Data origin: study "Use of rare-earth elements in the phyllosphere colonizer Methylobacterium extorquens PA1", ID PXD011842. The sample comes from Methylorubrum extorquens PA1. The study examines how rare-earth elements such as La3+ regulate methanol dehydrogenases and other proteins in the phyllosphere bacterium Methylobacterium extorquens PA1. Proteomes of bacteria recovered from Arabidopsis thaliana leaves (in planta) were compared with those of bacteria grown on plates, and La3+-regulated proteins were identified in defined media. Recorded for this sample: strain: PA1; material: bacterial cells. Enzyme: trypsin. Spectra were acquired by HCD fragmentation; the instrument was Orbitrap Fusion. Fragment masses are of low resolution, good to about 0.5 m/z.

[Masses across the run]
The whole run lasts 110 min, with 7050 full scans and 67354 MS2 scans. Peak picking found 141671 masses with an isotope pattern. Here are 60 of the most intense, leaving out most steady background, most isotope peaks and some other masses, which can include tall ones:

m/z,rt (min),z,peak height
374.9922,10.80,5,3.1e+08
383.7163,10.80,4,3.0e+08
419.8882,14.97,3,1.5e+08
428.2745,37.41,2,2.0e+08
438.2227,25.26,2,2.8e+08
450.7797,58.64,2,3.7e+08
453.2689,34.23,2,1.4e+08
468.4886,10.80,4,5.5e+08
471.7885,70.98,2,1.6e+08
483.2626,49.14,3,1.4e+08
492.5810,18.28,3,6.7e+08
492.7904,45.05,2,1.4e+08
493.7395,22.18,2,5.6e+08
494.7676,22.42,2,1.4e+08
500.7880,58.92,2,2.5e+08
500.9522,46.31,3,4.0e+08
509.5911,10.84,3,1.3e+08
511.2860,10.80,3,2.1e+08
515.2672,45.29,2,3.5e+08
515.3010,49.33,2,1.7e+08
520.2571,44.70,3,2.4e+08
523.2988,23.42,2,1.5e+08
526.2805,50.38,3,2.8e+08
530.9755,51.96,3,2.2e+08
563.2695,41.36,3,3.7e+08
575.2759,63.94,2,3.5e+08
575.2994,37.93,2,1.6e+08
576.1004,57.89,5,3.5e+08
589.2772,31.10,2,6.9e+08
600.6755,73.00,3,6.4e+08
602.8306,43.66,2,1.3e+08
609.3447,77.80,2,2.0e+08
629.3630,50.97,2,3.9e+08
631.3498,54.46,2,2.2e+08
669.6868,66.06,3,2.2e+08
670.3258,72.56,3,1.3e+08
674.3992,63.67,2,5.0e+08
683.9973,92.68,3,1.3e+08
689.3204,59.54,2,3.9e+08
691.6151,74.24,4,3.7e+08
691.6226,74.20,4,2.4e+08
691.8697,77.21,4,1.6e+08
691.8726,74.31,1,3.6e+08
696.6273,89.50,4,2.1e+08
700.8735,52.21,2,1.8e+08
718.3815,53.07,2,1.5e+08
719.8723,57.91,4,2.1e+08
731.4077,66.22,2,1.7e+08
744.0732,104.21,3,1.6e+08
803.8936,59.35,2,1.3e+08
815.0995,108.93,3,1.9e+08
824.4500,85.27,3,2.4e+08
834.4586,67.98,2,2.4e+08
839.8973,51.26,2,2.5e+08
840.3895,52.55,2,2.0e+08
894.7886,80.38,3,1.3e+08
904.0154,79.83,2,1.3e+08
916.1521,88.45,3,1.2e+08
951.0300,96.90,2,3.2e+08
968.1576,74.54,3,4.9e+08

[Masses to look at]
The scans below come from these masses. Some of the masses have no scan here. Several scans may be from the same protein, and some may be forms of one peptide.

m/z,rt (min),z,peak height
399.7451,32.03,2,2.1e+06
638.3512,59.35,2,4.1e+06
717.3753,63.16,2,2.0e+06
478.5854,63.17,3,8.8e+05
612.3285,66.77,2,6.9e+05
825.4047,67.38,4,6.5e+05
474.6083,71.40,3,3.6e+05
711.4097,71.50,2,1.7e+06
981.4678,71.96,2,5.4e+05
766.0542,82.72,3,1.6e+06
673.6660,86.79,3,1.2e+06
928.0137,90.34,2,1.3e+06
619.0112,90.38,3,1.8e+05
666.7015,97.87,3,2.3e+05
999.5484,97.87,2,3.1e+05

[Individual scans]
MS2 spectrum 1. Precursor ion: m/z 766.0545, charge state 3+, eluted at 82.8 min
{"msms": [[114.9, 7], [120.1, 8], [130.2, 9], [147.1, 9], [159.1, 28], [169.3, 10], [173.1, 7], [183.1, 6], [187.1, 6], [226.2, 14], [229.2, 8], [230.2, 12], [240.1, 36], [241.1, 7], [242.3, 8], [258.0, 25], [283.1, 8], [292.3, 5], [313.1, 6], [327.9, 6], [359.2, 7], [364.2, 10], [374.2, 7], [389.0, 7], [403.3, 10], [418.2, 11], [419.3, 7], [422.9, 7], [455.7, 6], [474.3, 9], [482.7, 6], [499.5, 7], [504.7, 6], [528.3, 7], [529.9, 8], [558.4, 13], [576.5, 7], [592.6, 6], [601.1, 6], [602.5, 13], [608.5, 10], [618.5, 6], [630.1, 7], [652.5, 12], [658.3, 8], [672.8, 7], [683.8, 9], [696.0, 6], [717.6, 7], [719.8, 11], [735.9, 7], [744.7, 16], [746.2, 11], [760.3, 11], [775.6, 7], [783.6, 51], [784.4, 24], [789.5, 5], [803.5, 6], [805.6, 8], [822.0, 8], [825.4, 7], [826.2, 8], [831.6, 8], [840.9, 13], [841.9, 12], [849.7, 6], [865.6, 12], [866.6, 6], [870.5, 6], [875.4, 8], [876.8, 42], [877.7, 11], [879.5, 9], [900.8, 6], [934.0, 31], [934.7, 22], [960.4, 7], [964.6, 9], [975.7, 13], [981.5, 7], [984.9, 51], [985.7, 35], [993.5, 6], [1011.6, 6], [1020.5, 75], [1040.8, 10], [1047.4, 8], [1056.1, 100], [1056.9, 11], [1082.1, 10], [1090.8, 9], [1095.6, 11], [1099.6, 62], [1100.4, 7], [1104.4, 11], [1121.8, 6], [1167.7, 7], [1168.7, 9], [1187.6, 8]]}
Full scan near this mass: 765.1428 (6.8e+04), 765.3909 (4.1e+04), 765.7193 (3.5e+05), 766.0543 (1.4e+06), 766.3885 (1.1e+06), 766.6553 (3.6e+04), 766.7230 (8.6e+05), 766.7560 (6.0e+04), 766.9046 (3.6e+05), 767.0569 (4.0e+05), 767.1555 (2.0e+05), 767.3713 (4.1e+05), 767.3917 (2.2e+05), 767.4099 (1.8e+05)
First choice: VSAATDADWRTEYLDAIISAK - firm, 99%
Protein: Gamma-glutamyl phosphate reductase (proA, A9W6Q2, Methylorubrum extorquens)
Identified fragments: 147.1 y1 | 418.2 y4 | 602.5 y6 | 993.5 y9 | 783.6 y13++ | 840.9 y14++ | 876.8 y15++ | 934.0 y16++ | 984.9 y17++ | 1020.5 y18++ | 187.1 b2 | 258.0 b3 | 652.5 b12++ | 240.1 b3-H2O | 230.2 a3 | 760.3 prec-H2O+++

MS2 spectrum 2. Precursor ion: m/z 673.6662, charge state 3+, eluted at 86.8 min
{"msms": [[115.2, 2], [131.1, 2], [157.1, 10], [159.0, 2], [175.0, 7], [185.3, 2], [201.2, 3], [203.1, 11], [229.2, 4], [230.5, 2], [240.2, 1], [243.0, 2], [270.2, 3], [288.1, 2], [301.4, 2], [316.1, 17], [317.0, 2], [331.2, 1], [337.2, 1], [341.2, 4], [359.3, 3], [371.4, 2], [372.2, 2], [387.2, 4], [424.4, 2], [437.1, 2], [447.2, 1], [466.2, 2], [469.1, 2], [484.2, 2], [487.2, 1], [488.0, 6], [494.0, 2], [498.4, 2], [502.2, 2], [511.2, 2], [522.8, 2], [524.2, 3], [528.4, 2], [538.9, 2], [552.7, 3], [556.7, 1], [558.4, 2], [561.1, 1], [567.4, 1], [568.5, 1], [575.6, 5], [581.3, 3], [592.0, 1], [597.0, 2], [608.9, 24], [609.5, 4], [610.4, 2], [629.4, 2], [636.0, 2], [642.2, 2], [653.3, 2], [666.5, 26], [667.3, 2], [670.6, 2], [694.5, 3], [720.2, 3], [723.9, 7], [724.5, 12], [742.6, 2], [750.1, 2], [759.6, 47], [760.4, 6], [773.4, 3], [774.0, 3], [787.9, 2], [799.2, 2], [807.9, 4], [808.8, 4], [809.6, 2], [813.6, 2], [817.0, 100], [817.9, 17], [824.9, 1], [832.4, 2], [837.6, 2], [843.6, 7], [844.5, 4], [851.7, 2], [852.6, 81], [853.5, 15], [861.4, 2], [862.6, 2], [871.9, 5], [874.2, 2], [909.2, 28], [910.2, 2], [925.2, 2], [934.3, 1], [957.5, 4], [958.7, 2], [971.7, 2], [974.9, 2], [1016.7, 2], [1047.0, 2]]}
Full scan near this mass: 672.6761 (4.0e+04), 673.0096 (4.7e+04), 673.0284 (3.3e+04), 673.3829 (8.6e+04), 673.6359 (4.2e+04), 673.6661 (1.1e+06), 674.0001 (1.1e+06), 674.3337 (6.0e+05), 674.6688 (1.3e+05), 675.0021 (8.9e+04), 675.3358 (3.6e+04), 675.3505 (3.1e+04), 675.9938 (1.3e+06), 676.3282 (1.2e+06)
First choice: SDLADADDLETLMAGIGRR - firm, 99%
Protein: Gamma-glutamyl phosphate reductase (proA, A9W6Q2, Methylorubrum extorquens)
Identified fragments: 629.4 y6 | 488.0 y9++ | 608.9 y11++ | 666.5 y12++ | 723.9 y13++ | 759.6 y14++ | 817.0 y15++ | 852.6 y16++ | 909.2 y17++ | 203.1 b2 | 316.1 b3 | 387.2 b4 | 157.1 y1-H2O | 484.2 b5-H2O | 288.1 a3

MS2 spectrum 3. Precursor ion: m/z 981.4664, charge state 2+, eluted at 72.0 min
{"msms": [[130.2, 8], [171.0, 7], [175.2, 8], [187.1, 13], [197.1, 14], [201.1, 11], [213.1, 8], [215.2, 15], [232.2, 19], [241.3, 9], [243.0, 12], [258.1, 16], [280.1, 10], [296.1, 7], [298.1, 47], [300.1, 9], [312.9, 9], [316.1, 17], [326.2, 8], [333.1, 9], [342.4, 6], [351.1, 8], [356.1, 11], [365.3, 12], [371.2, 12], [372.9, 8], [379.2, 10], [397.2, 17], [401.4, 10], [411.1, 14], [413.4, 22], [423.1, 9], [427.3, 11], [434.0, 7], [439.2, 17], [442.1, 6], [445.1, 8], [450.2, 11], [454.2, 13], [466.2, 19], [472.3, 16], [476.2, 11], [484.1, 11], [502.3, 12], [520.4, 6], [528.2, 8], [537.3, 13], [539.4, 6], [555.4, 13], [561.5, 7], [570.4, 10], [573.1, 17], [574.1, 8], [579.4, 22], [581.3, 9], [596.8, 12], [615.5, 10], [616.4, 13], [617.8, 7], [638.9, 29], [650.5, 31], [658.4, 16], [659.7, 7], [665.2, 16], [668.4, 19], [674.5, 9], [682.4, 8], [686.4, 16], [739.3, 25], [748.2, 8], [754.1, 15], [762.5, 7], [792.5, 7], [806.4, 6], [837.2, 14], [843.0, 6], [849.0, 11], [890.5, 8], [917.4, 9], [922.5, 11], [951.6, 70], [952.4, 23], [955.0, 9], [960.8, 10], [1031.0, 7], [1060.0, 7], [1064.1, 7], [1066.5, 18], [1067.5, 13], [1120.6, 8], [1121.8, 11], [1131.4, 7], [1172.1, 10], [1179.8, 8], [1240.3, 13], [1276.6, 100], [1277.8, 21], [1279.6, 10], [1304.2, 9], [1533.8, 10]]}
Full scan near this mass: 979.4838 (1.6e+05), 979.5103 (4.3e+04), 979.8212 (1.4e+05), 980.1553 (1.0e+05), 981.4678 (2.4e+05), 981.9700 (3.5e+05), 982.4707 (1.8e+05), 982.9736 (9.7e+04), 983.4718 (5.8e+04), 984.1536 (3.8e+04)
First choice: ITTLGEAPLDPDC(+57.02)EAFGR - firm, 99%
Protein: DUF3313 domain-containing protein (KEC54_18850, A0A1P8QRK5, Methylorubrum extorquens)
Identified fragments: 175.2 y1 | 232.2 y2 | 379.2 y3 | 450.2 y4 | 579.4 y5 | 739.3 y6 | 951.6 y8 | 1066.5 y9 | 1276.6 y11 | 638.9 y11++ | 674.5 y12++ | 1533.8 y14 | 215.2 b2 | 316.1 b3 | 615.5 b6 | 686.4 b7 | 197.1 b2-H2O | 298.1 b3-H2O | 668.4 b7-H2O | 187.1 a2 | 658.4 a7 | 952.4 y8 iso1 | 1067.5 y9 iso1 | 1277.8 y11 iso1

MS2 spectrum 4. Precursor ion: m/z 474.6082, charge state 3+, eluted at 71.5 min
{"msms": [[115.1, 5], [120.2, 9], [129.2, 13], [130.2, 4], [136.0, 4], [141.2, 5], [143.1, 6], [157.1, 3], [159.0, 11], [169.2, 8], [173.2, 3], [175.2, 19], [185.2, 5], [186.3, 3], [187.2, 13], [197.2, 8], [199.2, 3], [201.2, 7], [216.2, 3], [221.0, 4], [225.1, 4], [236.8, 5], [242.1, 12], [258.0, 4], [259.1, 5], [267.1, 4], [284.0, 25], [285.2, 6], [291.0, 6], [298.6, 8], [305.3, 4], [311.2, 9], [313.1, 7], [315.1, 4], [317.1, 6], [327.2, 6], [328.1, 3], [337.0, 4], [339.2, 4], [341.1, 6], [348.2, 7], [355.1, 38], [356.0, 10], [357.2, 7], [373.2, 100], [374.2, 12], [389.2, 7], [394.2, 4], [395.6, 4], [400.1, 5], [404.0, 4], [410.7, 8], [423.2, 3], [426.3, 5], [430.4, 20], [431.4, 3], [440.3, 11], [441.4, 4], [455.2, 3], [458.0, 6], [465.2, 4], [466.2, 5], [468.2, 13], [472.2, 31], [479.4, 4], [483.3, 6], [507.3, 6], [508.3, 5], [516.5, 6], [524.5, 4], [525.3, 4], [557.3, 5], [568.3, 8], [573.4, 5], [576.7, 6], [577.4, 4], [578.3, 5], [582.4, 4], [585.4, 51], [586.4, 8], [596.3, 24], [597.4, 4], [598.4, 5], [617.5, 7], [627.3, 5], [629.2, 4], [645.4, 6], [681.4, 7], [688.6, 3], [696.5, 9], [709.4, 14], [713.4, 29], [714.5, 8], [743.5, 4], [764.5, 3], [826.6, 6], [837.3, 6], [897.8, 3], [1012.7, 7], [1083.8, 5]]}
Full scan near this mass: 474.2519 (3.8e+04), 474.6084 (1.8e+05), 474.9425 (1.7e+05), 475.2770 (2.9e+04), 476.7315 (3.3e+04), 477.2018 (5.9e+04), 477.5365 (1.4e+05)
First choice: AGLPADAIQLVPTR - firm, 99%
Protein: Gamma-glutamyl phosphate reductase (proA, A9W6Q2, Methylorubrum extorquens)
Identified fragments: 175.2 y1 | 373.2 y3 | 187.2 y3++ | 472.2 y4 | 585.4 y5 | 713.4 y6 | 826.6 y7 | 129.2 b2 | 242.1 b3 | 339.2 b4 | 596.3 b7 | 298.6 b7++ | 709.4 b8 | 355.1 b8++ | 157.1 y1-H2O | 259.1 y2-NH3 | 568.3 y5-NH3 | 440.3 y8-H2O++ | 311.2 a4 | 374.2 y3 iso1 | 586.4 y5 iso1 | 597.4 b7 iso1 | 714.5 y6 iso1

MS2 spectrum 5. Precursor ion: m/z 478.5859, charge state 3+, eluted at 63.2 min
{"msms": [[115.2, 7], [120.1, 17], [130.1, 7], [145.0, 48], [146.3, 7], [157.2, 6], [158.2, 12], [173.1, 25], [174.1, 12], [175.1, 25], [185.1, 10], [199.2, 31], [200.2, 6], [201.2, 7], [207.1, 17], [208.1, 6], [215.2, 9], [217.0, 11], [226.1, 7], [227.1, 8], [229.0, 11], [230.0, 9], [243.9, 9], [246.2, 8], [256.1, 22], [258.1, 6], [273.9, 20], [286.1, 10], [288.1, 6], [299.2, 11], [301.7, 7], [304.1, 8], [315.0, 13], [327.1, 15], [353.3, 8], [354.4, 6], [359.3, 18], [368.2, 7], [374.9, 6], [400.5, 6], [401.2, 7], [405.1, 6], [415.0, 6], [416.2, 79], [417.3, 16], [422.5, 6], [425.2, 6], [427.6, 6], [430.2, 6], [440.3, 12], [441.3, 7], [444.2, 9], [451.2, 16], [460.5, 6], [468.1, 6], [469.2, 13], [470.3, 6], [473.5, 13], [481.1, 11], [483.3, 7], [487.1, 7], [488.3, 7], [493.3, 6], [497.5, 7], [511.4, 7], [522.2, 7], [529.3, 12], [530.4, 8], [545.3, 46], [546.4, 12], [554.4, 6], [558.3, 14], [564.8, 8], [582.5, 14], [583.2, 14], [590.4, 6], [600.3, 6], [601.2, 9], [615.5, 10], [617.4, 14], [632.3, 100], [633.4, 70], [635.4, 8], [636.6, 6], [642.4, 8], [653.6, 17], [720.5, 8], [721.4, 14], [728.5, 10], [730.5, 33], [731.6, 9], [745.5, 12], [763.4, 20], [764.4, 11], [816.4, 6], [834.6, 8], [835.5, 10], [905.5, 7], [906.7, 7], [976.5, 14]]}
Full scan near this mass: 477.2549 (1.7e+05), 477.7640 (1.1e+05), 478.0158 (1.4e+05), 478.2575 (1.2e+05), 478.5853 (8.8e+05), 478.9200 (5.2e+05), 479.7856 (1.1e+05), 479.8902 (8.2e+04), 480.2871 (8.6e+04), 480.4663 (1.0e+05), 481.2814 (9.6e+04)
First choice: TATAIAAAMSEGLAR - firm, 99%
Protein: Gamma-glutamyl phosphate reductase (proA, A9W6Q2, Methylorubrum extorquens)
Identified fragments: 175.1 y1 | 359.3 y3 | 416.2 y4 | 545.3 y5 | 632.3 y6 | 763.4 y7 | 905.5 y9 | 976.5 y10 | 173.1 b2 | 529.3 b6 | 600.3 b7 | 816.4 y8-H2O | 256.1 b3-H2O | 145.0 a2 | 327.1 b4-H2O or b8-H2O++ | 417.3 y4 iso1 | 546.4 y5 iso1 | 764.4 y7 iso1

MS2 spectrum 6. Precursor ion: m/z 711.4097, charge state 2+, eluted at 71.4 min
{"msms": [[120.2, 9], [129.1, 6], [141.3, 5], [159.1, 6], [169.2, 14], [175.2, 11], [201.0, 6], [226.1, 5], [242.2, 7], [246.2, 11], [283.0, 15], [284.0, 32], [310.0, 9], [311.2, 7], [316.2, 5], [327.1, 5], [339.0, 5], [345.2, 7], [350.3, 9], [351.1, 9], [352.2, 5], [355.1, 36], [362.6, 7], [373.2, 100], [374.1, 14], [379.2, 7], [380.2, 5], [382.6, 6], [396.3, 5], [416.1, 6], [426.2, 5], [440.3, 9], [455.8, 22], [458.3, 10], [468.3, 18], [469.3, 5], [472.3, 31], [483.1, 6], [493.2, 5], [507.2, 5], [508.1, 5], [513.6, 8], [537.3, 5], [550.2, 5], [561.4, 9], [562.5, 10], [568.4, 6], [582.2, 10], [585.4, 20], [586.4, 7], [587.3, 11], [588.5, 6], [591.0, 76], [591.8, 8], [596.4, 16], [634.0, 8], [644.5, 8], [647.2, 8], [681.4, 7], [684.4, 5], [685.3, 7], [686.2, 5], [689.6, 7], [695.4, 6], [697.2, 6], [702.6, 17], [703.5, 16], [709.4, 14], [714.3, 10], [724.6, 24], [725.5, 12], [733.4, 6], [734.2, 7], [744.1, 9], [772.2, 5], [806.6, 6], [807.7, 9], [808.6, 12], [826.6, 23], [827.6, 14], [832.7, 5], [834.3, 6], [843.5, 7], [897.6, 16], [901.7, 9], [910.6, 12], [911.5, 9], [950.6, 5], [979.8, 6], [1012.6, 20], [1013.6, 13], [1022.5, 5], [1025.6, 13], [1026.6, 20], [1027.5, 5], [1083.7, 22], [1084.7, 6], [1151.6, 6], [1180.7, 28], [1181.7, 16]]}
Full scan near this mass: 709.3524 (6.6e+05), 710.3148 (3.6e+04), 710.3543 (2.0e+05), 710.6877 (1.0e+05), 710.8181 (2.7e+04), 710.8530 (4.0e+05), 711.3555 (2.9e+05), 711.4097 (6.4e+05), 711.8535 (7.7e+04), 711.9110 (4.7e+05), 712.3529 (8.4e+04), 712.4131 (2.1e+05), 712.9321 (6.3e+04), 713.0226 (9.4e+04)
Same neutral mass as scan 4, at another charge and at about the same time. The peaks in common include scan 4's b3, b7, b8, y1, y3, y4, y5 and y7.
First choice: AGLPADAIQLVPTR - firm, 99%
Protein: Gamma-glutamyl phosphate reductase (proA, A9W6Q2, Methylorubrum extorquens)
Identified fragments: 175.2 y1 | 373.2 y3 | 472.3 y4 | 585.4 y5 | 826.6 y7 | 897.6 y8 | 1012.6 y9 | 1083.7 y10 | 1180.7 y11 | 591.0 y11++ | 129.1 b2 | 242.2 b3 | 596.4 b7 | 709.4 b8 | 950.6 b10 | 695.4 y6-H2O | 808.6 y7-H2O | 681.4 a8 | 702.6 prec-H2O++ | 374.1 y3 iso1 | 586.4 y5 iso1 | 827.6 y7 iso1 | 1013.6 y9 iso1 | 1084.7 y10 iso1 | 1181.7 y11 iso1

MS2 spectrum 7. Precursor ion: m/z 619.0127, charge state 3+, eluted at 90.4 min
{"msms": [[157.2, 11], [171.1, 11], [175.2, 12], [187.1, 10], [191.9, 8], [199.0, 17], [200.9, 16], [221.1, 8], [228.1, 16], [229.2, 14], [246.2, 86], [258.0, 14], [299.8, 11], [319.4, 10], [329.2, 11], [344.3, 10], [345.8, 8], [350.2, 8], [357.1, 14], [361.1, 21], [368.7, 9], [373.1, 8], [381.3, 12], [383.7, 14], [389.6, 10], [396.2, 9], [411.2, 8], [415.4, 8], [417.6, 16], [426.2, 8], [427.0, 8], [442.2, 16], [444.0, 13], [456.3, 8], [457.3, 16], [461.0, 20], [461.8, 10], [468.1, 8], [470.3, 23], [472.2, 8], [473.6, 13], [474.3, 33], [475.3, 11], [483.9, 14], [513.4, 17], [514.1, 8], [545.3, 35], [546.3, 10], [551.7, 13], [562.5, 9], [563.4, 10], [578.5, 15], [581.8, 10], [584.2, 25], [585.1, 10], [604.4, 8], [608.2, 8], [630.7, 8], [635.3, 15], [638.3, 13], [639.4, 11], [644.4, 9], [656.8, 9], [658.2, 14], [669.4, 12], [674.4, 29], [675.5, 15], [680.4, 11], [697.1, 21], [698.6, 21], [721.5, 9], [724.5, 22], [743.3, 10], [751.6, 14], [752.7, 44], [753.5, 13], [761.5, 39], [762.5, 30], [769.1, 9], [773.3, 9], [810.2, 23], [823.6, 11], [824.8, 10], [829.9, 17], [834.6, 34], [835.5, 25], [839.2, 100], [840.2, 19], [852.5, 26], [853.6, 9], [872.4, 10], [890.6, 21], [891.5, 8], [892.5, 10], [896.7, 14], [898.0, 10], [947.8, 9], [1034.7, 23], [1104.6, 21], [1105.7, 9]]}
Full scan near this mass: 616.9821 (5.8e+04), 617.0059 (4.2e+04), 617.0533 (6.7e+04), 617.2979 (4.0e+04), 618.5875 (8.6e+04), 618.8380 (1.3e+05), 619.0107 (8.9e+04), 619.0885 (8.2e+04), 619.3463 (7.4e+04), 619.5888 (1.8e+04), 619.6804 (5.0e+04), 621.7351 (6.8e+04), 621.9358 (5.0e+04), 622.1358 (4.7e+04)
First choice: LPIGLGSLTIESEALDAR - firm, 99%
Protein: DUF3313 domain-containing protein (KEC54_18850, A0A1P8QRK5, Methylorubrum extorquens)
Identified fragments: 175.2 y1 | 246.2 y2 | 361.1 y3 | 474.3 y4 | 545.3 y5 | 674.4 y6 | 761.5 y7 | 890.6 y8 | 1104.6 y10 | 381.3 b4 | 852.5 b9 | 427.0 b9++ | 157.2 y1-H2O | 456.3 y4-H2O | 457.3 y4-NH3 | 872.4 y8-H2O | 834.6 b9-H2O | 475.3 y4 iso1 | 546.3 y5 iso1 | 675.5 y6 iso1 | 853.6 b9 iso1 | 891.5 y8 iso1 | 1105.7 y10 iso1

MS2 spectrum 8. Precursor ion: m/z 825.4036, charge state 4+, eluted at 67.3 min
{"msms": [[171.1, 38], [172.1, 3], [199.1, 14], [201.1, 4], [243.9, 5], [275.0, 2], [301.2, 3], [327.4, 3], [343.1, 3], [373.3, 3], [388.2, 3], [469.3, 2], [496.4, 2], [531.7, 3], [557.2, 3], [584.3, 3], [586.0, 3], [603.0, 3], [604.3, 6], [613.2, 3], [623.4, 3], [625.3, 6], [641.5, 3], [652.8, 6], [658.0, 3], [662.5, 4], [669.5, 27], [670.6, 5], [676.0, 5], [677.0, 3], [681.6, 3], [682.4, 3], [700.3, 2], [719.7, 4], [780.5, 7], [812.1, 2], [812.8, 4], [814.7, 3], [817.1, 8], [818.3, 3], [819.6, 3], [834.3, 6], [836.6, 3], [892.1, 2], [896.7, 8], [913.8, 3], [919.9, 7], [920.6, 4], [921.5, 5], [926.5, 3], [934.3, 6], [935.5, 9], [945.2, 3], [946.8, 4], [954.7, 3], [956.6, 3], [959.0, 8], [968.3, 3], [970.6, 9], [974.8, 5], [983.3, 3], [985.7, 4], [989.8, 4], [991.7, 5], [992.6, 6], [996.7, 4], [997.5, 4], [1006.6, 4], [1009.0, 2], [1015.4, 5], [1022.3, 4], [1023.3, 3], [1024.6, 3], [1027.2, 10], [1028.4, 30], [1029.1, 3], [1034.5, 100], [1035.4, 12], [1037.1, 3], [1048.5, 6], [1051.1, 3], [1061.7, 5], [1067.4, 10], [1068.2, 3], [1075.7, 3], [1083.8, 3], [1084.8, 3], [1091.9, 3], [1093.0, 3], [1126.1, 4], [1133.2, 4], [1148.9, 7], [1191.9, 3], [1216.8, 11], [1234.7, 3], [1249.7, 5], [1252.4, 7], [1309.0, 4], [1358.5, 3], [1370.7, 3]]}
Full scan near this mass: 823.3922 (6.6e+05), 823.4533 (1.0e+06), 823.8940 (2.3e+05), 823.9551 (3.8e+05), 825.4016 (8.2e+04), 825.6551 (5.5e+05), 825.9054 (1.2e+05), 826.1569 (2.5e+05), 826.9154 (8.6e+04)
First choice: VVGGLDAAIAHIEAN(+0.98)GSHHTDAIITDDTDAAAR - fair, 80%
Protein: Gamma-glutamyl phosphate reductase (proA, A9W6Q2, Methylorubrum extorquens), if the peptide is right
Identified fragments: 388.2 y4 | 604.3 y6 | 834.3 y8 | 935.5 y9 | 1048.5 y10 | 1027.2 y20++ | 1216.8 y23++ | 1067.4 y32+++ | 199.1 b2 | 1126.1 b23++ | 171.1 a2 | 1028.4 y31-H2O+++ or y31-NH3+++

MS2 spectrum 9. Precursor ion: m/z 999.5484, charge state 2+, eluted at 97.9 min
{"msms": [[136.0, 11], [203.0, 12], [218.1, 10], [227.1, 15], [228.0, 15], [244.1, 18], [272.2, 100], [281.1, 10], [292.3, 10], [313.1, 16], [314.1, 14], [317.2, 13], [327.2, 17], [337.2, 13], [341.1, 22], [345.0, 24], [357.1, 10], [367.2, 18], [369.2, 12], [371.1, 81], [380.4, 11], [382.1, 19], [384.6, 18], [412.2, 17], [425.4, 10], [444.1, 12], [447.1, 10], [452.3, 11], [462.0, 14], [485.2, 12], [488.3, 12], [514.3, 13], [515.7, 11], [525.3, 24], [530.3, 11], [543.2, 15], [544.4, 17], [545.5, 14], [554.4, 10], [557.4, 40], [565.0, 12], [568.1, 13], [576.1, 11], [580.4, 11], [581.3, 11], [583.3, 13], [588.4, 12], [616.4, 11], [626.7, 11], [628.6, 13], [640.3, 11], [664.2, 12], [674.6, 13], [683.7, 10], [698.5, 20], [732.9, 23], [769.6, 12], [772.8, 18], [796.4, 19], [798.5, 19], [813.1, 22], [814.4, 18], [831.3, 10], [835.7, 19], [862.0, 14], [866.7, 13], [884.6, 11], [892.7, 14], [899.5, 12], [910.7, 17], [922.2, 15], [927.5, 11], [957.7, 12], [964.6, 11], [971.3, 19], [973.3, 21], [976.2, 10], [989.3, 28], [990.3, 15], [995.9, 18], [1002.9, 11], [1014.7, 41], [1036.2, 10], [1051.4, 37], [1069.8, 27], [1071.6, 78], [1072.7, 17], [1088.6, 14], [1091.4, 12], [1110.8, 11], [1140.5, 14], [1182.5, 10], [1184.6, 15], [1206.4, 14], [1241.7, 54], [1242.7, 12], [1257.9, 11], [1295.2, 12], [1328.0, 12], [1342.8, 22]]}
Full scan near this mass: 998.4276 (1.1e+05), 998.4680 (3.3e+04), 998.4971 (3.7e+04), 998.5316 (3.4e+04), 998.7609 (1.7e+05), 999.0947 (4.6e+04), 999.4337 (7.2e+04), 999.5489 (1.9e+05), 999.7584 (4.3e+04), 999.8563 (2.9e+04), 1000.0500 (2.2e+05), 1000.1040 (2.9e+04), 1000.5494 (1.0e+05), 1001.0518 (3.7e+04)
First choice: AAVGLMLTGLGGC(+57.02)VDVIVPR - firm, 99%
Protein: Gamma-glutamyl phosphate reductase (proA, A9W6Q2, Methylorubrum extorquens)
Identified fragments: 272.2 y2 | 698.5 y6 | 957.7 y8 | 1014.7 y9 | 1071.6 y10 | 1184.6 y11 | 1241.7 y12 | 1342.8 y13 | 412.2 b5 | 543.2 b6 | 814.4 b9 | 927.5 b10 | 281.1 b4-H2O | 525.3 b6-H2O | 796.4 b9-H2O | 1072.7 y10 iso1 | 1242.7 y12 iso1

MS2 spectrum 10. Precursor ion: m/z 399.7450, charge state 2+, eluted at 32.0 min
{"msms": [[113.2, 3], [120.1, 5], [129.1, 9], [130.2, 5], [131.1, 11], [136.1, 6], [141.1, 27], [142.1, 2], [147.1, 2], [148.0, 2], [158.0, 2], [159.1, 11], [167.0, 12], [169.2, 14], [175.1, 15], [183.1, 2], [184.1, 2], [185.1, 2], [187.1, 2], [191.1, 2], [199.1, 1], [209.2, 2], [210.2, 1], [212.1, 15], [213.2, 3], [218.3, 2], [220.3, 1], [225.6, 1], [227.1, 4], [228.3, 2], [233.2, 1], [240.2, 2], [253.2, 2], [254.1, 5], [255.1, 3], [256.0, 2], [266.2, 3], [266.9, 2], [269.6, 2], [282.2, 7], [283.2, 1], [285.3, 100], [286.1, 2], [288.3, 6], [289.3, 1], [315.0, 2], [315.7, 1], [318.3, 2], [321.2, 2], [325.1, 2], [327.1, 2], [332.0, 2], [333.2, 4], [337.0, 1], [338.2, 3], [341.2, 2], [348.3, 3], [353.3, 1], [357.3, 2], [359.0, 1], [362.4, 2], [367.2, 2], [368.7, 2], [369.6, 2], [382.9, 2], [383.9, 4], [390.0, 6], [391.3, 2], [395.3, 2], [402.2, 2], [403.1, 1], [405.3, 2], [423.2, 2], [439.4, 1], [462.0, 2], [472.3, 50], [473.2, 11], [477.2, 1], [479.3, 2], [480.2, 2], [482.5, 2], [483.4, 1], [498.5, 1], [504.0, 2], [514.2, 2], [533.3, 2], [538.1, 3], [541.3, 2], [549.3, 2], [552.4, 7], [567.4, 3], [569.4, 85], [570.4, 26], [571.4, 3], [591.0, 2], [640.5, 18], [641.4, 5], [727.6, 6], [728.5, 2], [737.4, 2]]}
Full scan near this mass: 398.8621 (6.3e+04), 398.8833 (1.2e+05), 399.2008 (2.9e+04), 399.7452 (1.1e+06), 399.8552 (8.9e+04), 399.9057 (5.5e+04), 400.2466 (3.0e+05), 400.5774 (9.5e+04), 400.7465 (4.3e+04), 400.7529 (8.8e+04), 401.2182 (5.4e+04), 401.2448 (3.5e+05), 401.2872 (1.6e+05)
First choice: ASAPAILR - firm, 99%
Protein: Gamma-glutamyl phosphate reductase (proA, A9W6Q2, Methylorubrum extorquens)
Identified fragments: 175.1 y1 | 288.3 y2 | 472.3 y4 | 569.4 y5 | 285.3 y5++ | 640.5 y6 | 159.1 b2 | 552.4 y5-NH3 | 141.1 b2-H2O | 212.1 b3-H2O | 131.1 a2 | 473.2 y4 iso1 | 570.4 y5 iso1 | 641.4 y6 iso1

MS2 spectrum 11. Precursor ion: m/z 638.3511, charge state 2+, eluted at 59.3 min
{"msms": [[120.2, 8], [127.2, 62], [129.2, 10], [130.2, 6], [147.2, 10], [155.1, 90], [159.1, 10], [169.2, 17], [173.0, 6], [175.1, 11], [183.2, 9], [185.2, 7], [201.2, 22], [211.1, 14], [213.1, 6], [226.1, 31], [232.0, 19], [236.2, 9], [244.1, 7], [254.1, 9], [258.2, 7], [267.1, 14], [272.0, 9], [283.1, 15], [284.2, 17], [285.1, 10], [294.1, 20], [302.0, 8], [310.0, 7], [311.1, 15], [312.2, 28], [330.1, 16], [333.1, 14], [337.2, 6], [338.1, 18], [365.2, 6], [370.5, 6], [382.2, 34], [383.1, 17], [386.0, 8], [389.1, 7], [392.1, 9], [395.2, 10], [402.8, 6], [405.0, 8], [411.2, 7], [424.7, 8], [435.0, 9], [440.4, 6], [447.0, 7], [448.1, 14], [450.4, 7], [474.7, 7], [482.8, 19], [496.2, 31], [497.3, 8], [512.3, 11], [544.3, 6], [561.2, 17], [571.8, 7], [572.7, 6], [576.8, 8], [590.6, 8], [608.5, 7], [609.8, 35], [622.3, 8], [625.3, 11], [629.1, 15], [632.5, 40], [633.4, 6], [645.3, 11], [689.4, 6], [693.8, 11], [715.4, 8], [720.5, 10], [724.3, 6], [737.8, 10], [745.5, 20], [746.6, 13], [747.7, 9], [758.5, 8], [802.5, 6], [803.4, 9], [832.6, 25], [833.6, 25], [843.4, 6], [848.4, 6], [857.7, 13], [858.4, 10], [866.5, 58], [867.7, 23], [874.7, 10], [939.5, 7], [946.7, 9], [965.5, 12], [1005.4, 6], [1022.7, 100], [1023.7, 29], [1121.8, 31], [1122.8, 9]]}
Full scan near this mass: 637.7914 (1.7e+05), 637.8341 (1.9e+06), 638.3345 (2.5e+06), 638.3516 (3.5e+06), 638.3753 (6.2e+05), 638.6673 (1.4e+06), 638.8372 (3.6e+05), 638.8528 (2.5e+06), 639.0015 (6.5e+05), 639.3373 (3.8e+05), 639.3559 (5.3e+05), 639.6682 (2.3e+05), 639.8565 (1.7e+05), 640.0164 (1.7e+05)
First choice: GPVGVEQLTTFK - firm, 99%
Protein: Gamma-glutamyl phosphate reductase (proA, A9W6Q2, Methylorubrum extorquens)
Identified fragments: 147.2 y1 | 294.1 y2 | 395.2 y3 | 496.2 y4 | 866.5 y7 | 965.5 y8 | 1022.7 y9 | 1121.8 y10 | 609.8 y11++ | 155.1 b2 | 254.1 b3 | 311.1 b4 | 129.2 y1-H2O | 848.4 y7-H2O | 236.2 b3-H2O | 127.2 a2 | 226.1 a3 | 283.1 a4 | 382.2 a5 | 120.2 imm F | 497.3 y4 iso1 | 867.7 y7 iso1 | 1023.7 y9 iso1 | 1122.8 y10 iso1

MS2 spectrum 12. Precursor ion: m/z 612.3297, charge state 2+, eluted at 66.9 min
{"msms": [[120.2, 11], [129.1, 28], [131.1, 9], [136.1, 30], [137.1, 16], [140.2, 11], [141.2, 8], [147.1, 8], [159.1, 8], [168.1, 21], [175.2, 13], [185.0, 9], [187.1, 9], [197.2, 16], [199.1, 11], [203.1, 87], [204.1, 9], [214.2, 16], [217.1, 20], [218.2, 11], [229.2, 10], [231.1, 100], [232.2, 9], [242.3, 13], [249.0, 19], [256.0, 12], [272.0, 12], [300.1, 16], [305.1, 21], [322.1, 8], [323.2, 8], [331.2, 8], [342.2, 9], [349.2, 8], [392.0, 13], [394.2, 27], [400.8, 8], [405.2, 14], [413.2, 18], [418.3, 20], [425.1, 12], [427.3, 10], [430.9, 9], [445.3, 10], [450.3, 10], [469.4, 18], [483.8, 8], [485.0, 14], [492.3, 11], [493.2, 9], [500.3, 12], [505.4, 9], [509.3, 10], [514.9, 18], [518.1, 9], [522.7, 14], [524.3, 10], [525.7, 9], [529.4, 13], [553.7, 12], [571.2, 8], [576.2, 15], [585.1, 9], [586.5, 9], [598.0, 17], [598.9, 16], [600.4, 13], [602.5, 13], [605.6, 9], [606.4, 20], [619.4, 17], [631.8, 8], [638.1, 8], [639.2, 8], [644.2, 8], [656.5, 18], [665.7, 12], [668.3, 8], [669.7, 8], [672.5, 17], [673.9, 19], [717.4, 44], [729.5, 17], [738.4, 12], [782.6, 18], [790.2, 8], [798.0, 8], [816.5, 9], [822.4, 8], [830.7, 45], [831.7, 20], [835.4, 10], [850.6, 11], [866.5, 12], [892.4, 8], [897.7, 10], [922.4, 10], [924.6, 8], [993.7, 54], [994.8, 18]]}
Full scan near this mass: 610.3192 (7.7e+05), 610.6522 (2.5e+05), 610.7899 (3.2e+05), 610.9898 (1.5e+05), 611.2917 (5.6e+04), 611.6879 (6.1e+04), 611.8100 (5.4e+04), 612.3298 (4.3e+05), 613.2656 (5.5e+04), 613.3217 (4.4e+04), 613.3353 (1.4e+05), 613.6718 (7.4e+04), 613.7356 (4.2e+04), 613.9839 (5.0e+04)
Compared with scan 1, this peptide measures about 1072.50 Da lighter. Recurring here: that scan's y1, y4, y6 and y9.
First choice: TEYLDAIISAK - firm, 99%
Protein: Gamma-glutamyl phosphate reductase (proA, A9W6Q2, Methylorubrum extorquens)
Identified fragments: 147.1 y1 | 218.2 y2 | 305.1 y3 | 418.3 y4 | 602.5 y6 | 717.4 y7 | 830.7 y8 | 993.7 y9 | 231.1 b2 | 394.2 b3 | 129.1 y1-H2O | 203.1 a2 | 136.1 imm Y | 831.7 y8 iso1 | 994.8 y9 iso1

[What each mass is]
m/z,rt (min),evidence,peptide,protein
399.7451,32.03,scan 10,ASAPAILR,proA
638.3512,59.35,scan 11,GPVGVEQLTTFK,proA
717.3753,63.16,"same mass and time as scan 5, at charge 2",TATAIAAAMSEGLAR,proA
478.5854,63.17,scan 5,TATAIAAAMSEGLAR,proA
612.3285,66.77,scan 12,TEYLDAIISAK,proA
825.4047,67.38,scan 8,VVGGLDAAIAHIEAN(+0.98)GSHHTDAIITDDTDAAAR (uncertain),"proA, if the peptide is right"
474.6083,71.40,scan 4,AGLPADAIQLVPTR,proA
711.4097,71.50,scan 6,AGLPADAIQLVPTR,proA
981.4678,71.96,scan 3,ITTLGEAPLDPDC(+57.02)EAFGR,DUF3313 domain-containing protein (A0A1P8QRK5)
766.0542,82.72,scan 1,VSAATDADWRTEYLDAIISAK,proA
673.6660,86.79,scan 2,SDLADADDLETLMAGIGRR,proA
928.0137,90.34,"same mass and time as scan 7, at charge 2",LPIGLGSLTIESEALDAR,DUF3313 domain-containing protein (A0A1P8QRK5)
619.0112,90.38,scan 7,LPIGLGSLTIESEALDAR,DUF3313 domain-containing protein (A0A1P8QRK5)
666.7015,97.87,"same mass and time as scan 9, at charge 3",AAVGLMLTGLGGC(+57.02)VDVIVPR,proA
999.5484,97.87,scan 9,AAVGLMLTGLGGC(+57.02)VDVIVPR,proA

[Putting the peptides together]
- Scans 1, 2, 4, 5, 6, 9, 10, 11 and 12: 8 peptides of Gamma-glutamyl phosphate reductase (proA, A9W6Q2, Methylorubrum extorquens). These scans cover residues 8-26, 55-62, 169-197, 200-219, 316-336 and 410-421 of its 432 residues. Scan 8 may belong here too.
- Scans 3 and 7: 2 peptides of DUF3313 domain-containing protein (KEC54_18850, A0A1P8QRK5, Methylorubrum extorquens). These scans cover residues 168-185 and 249-266 of its 295 residues.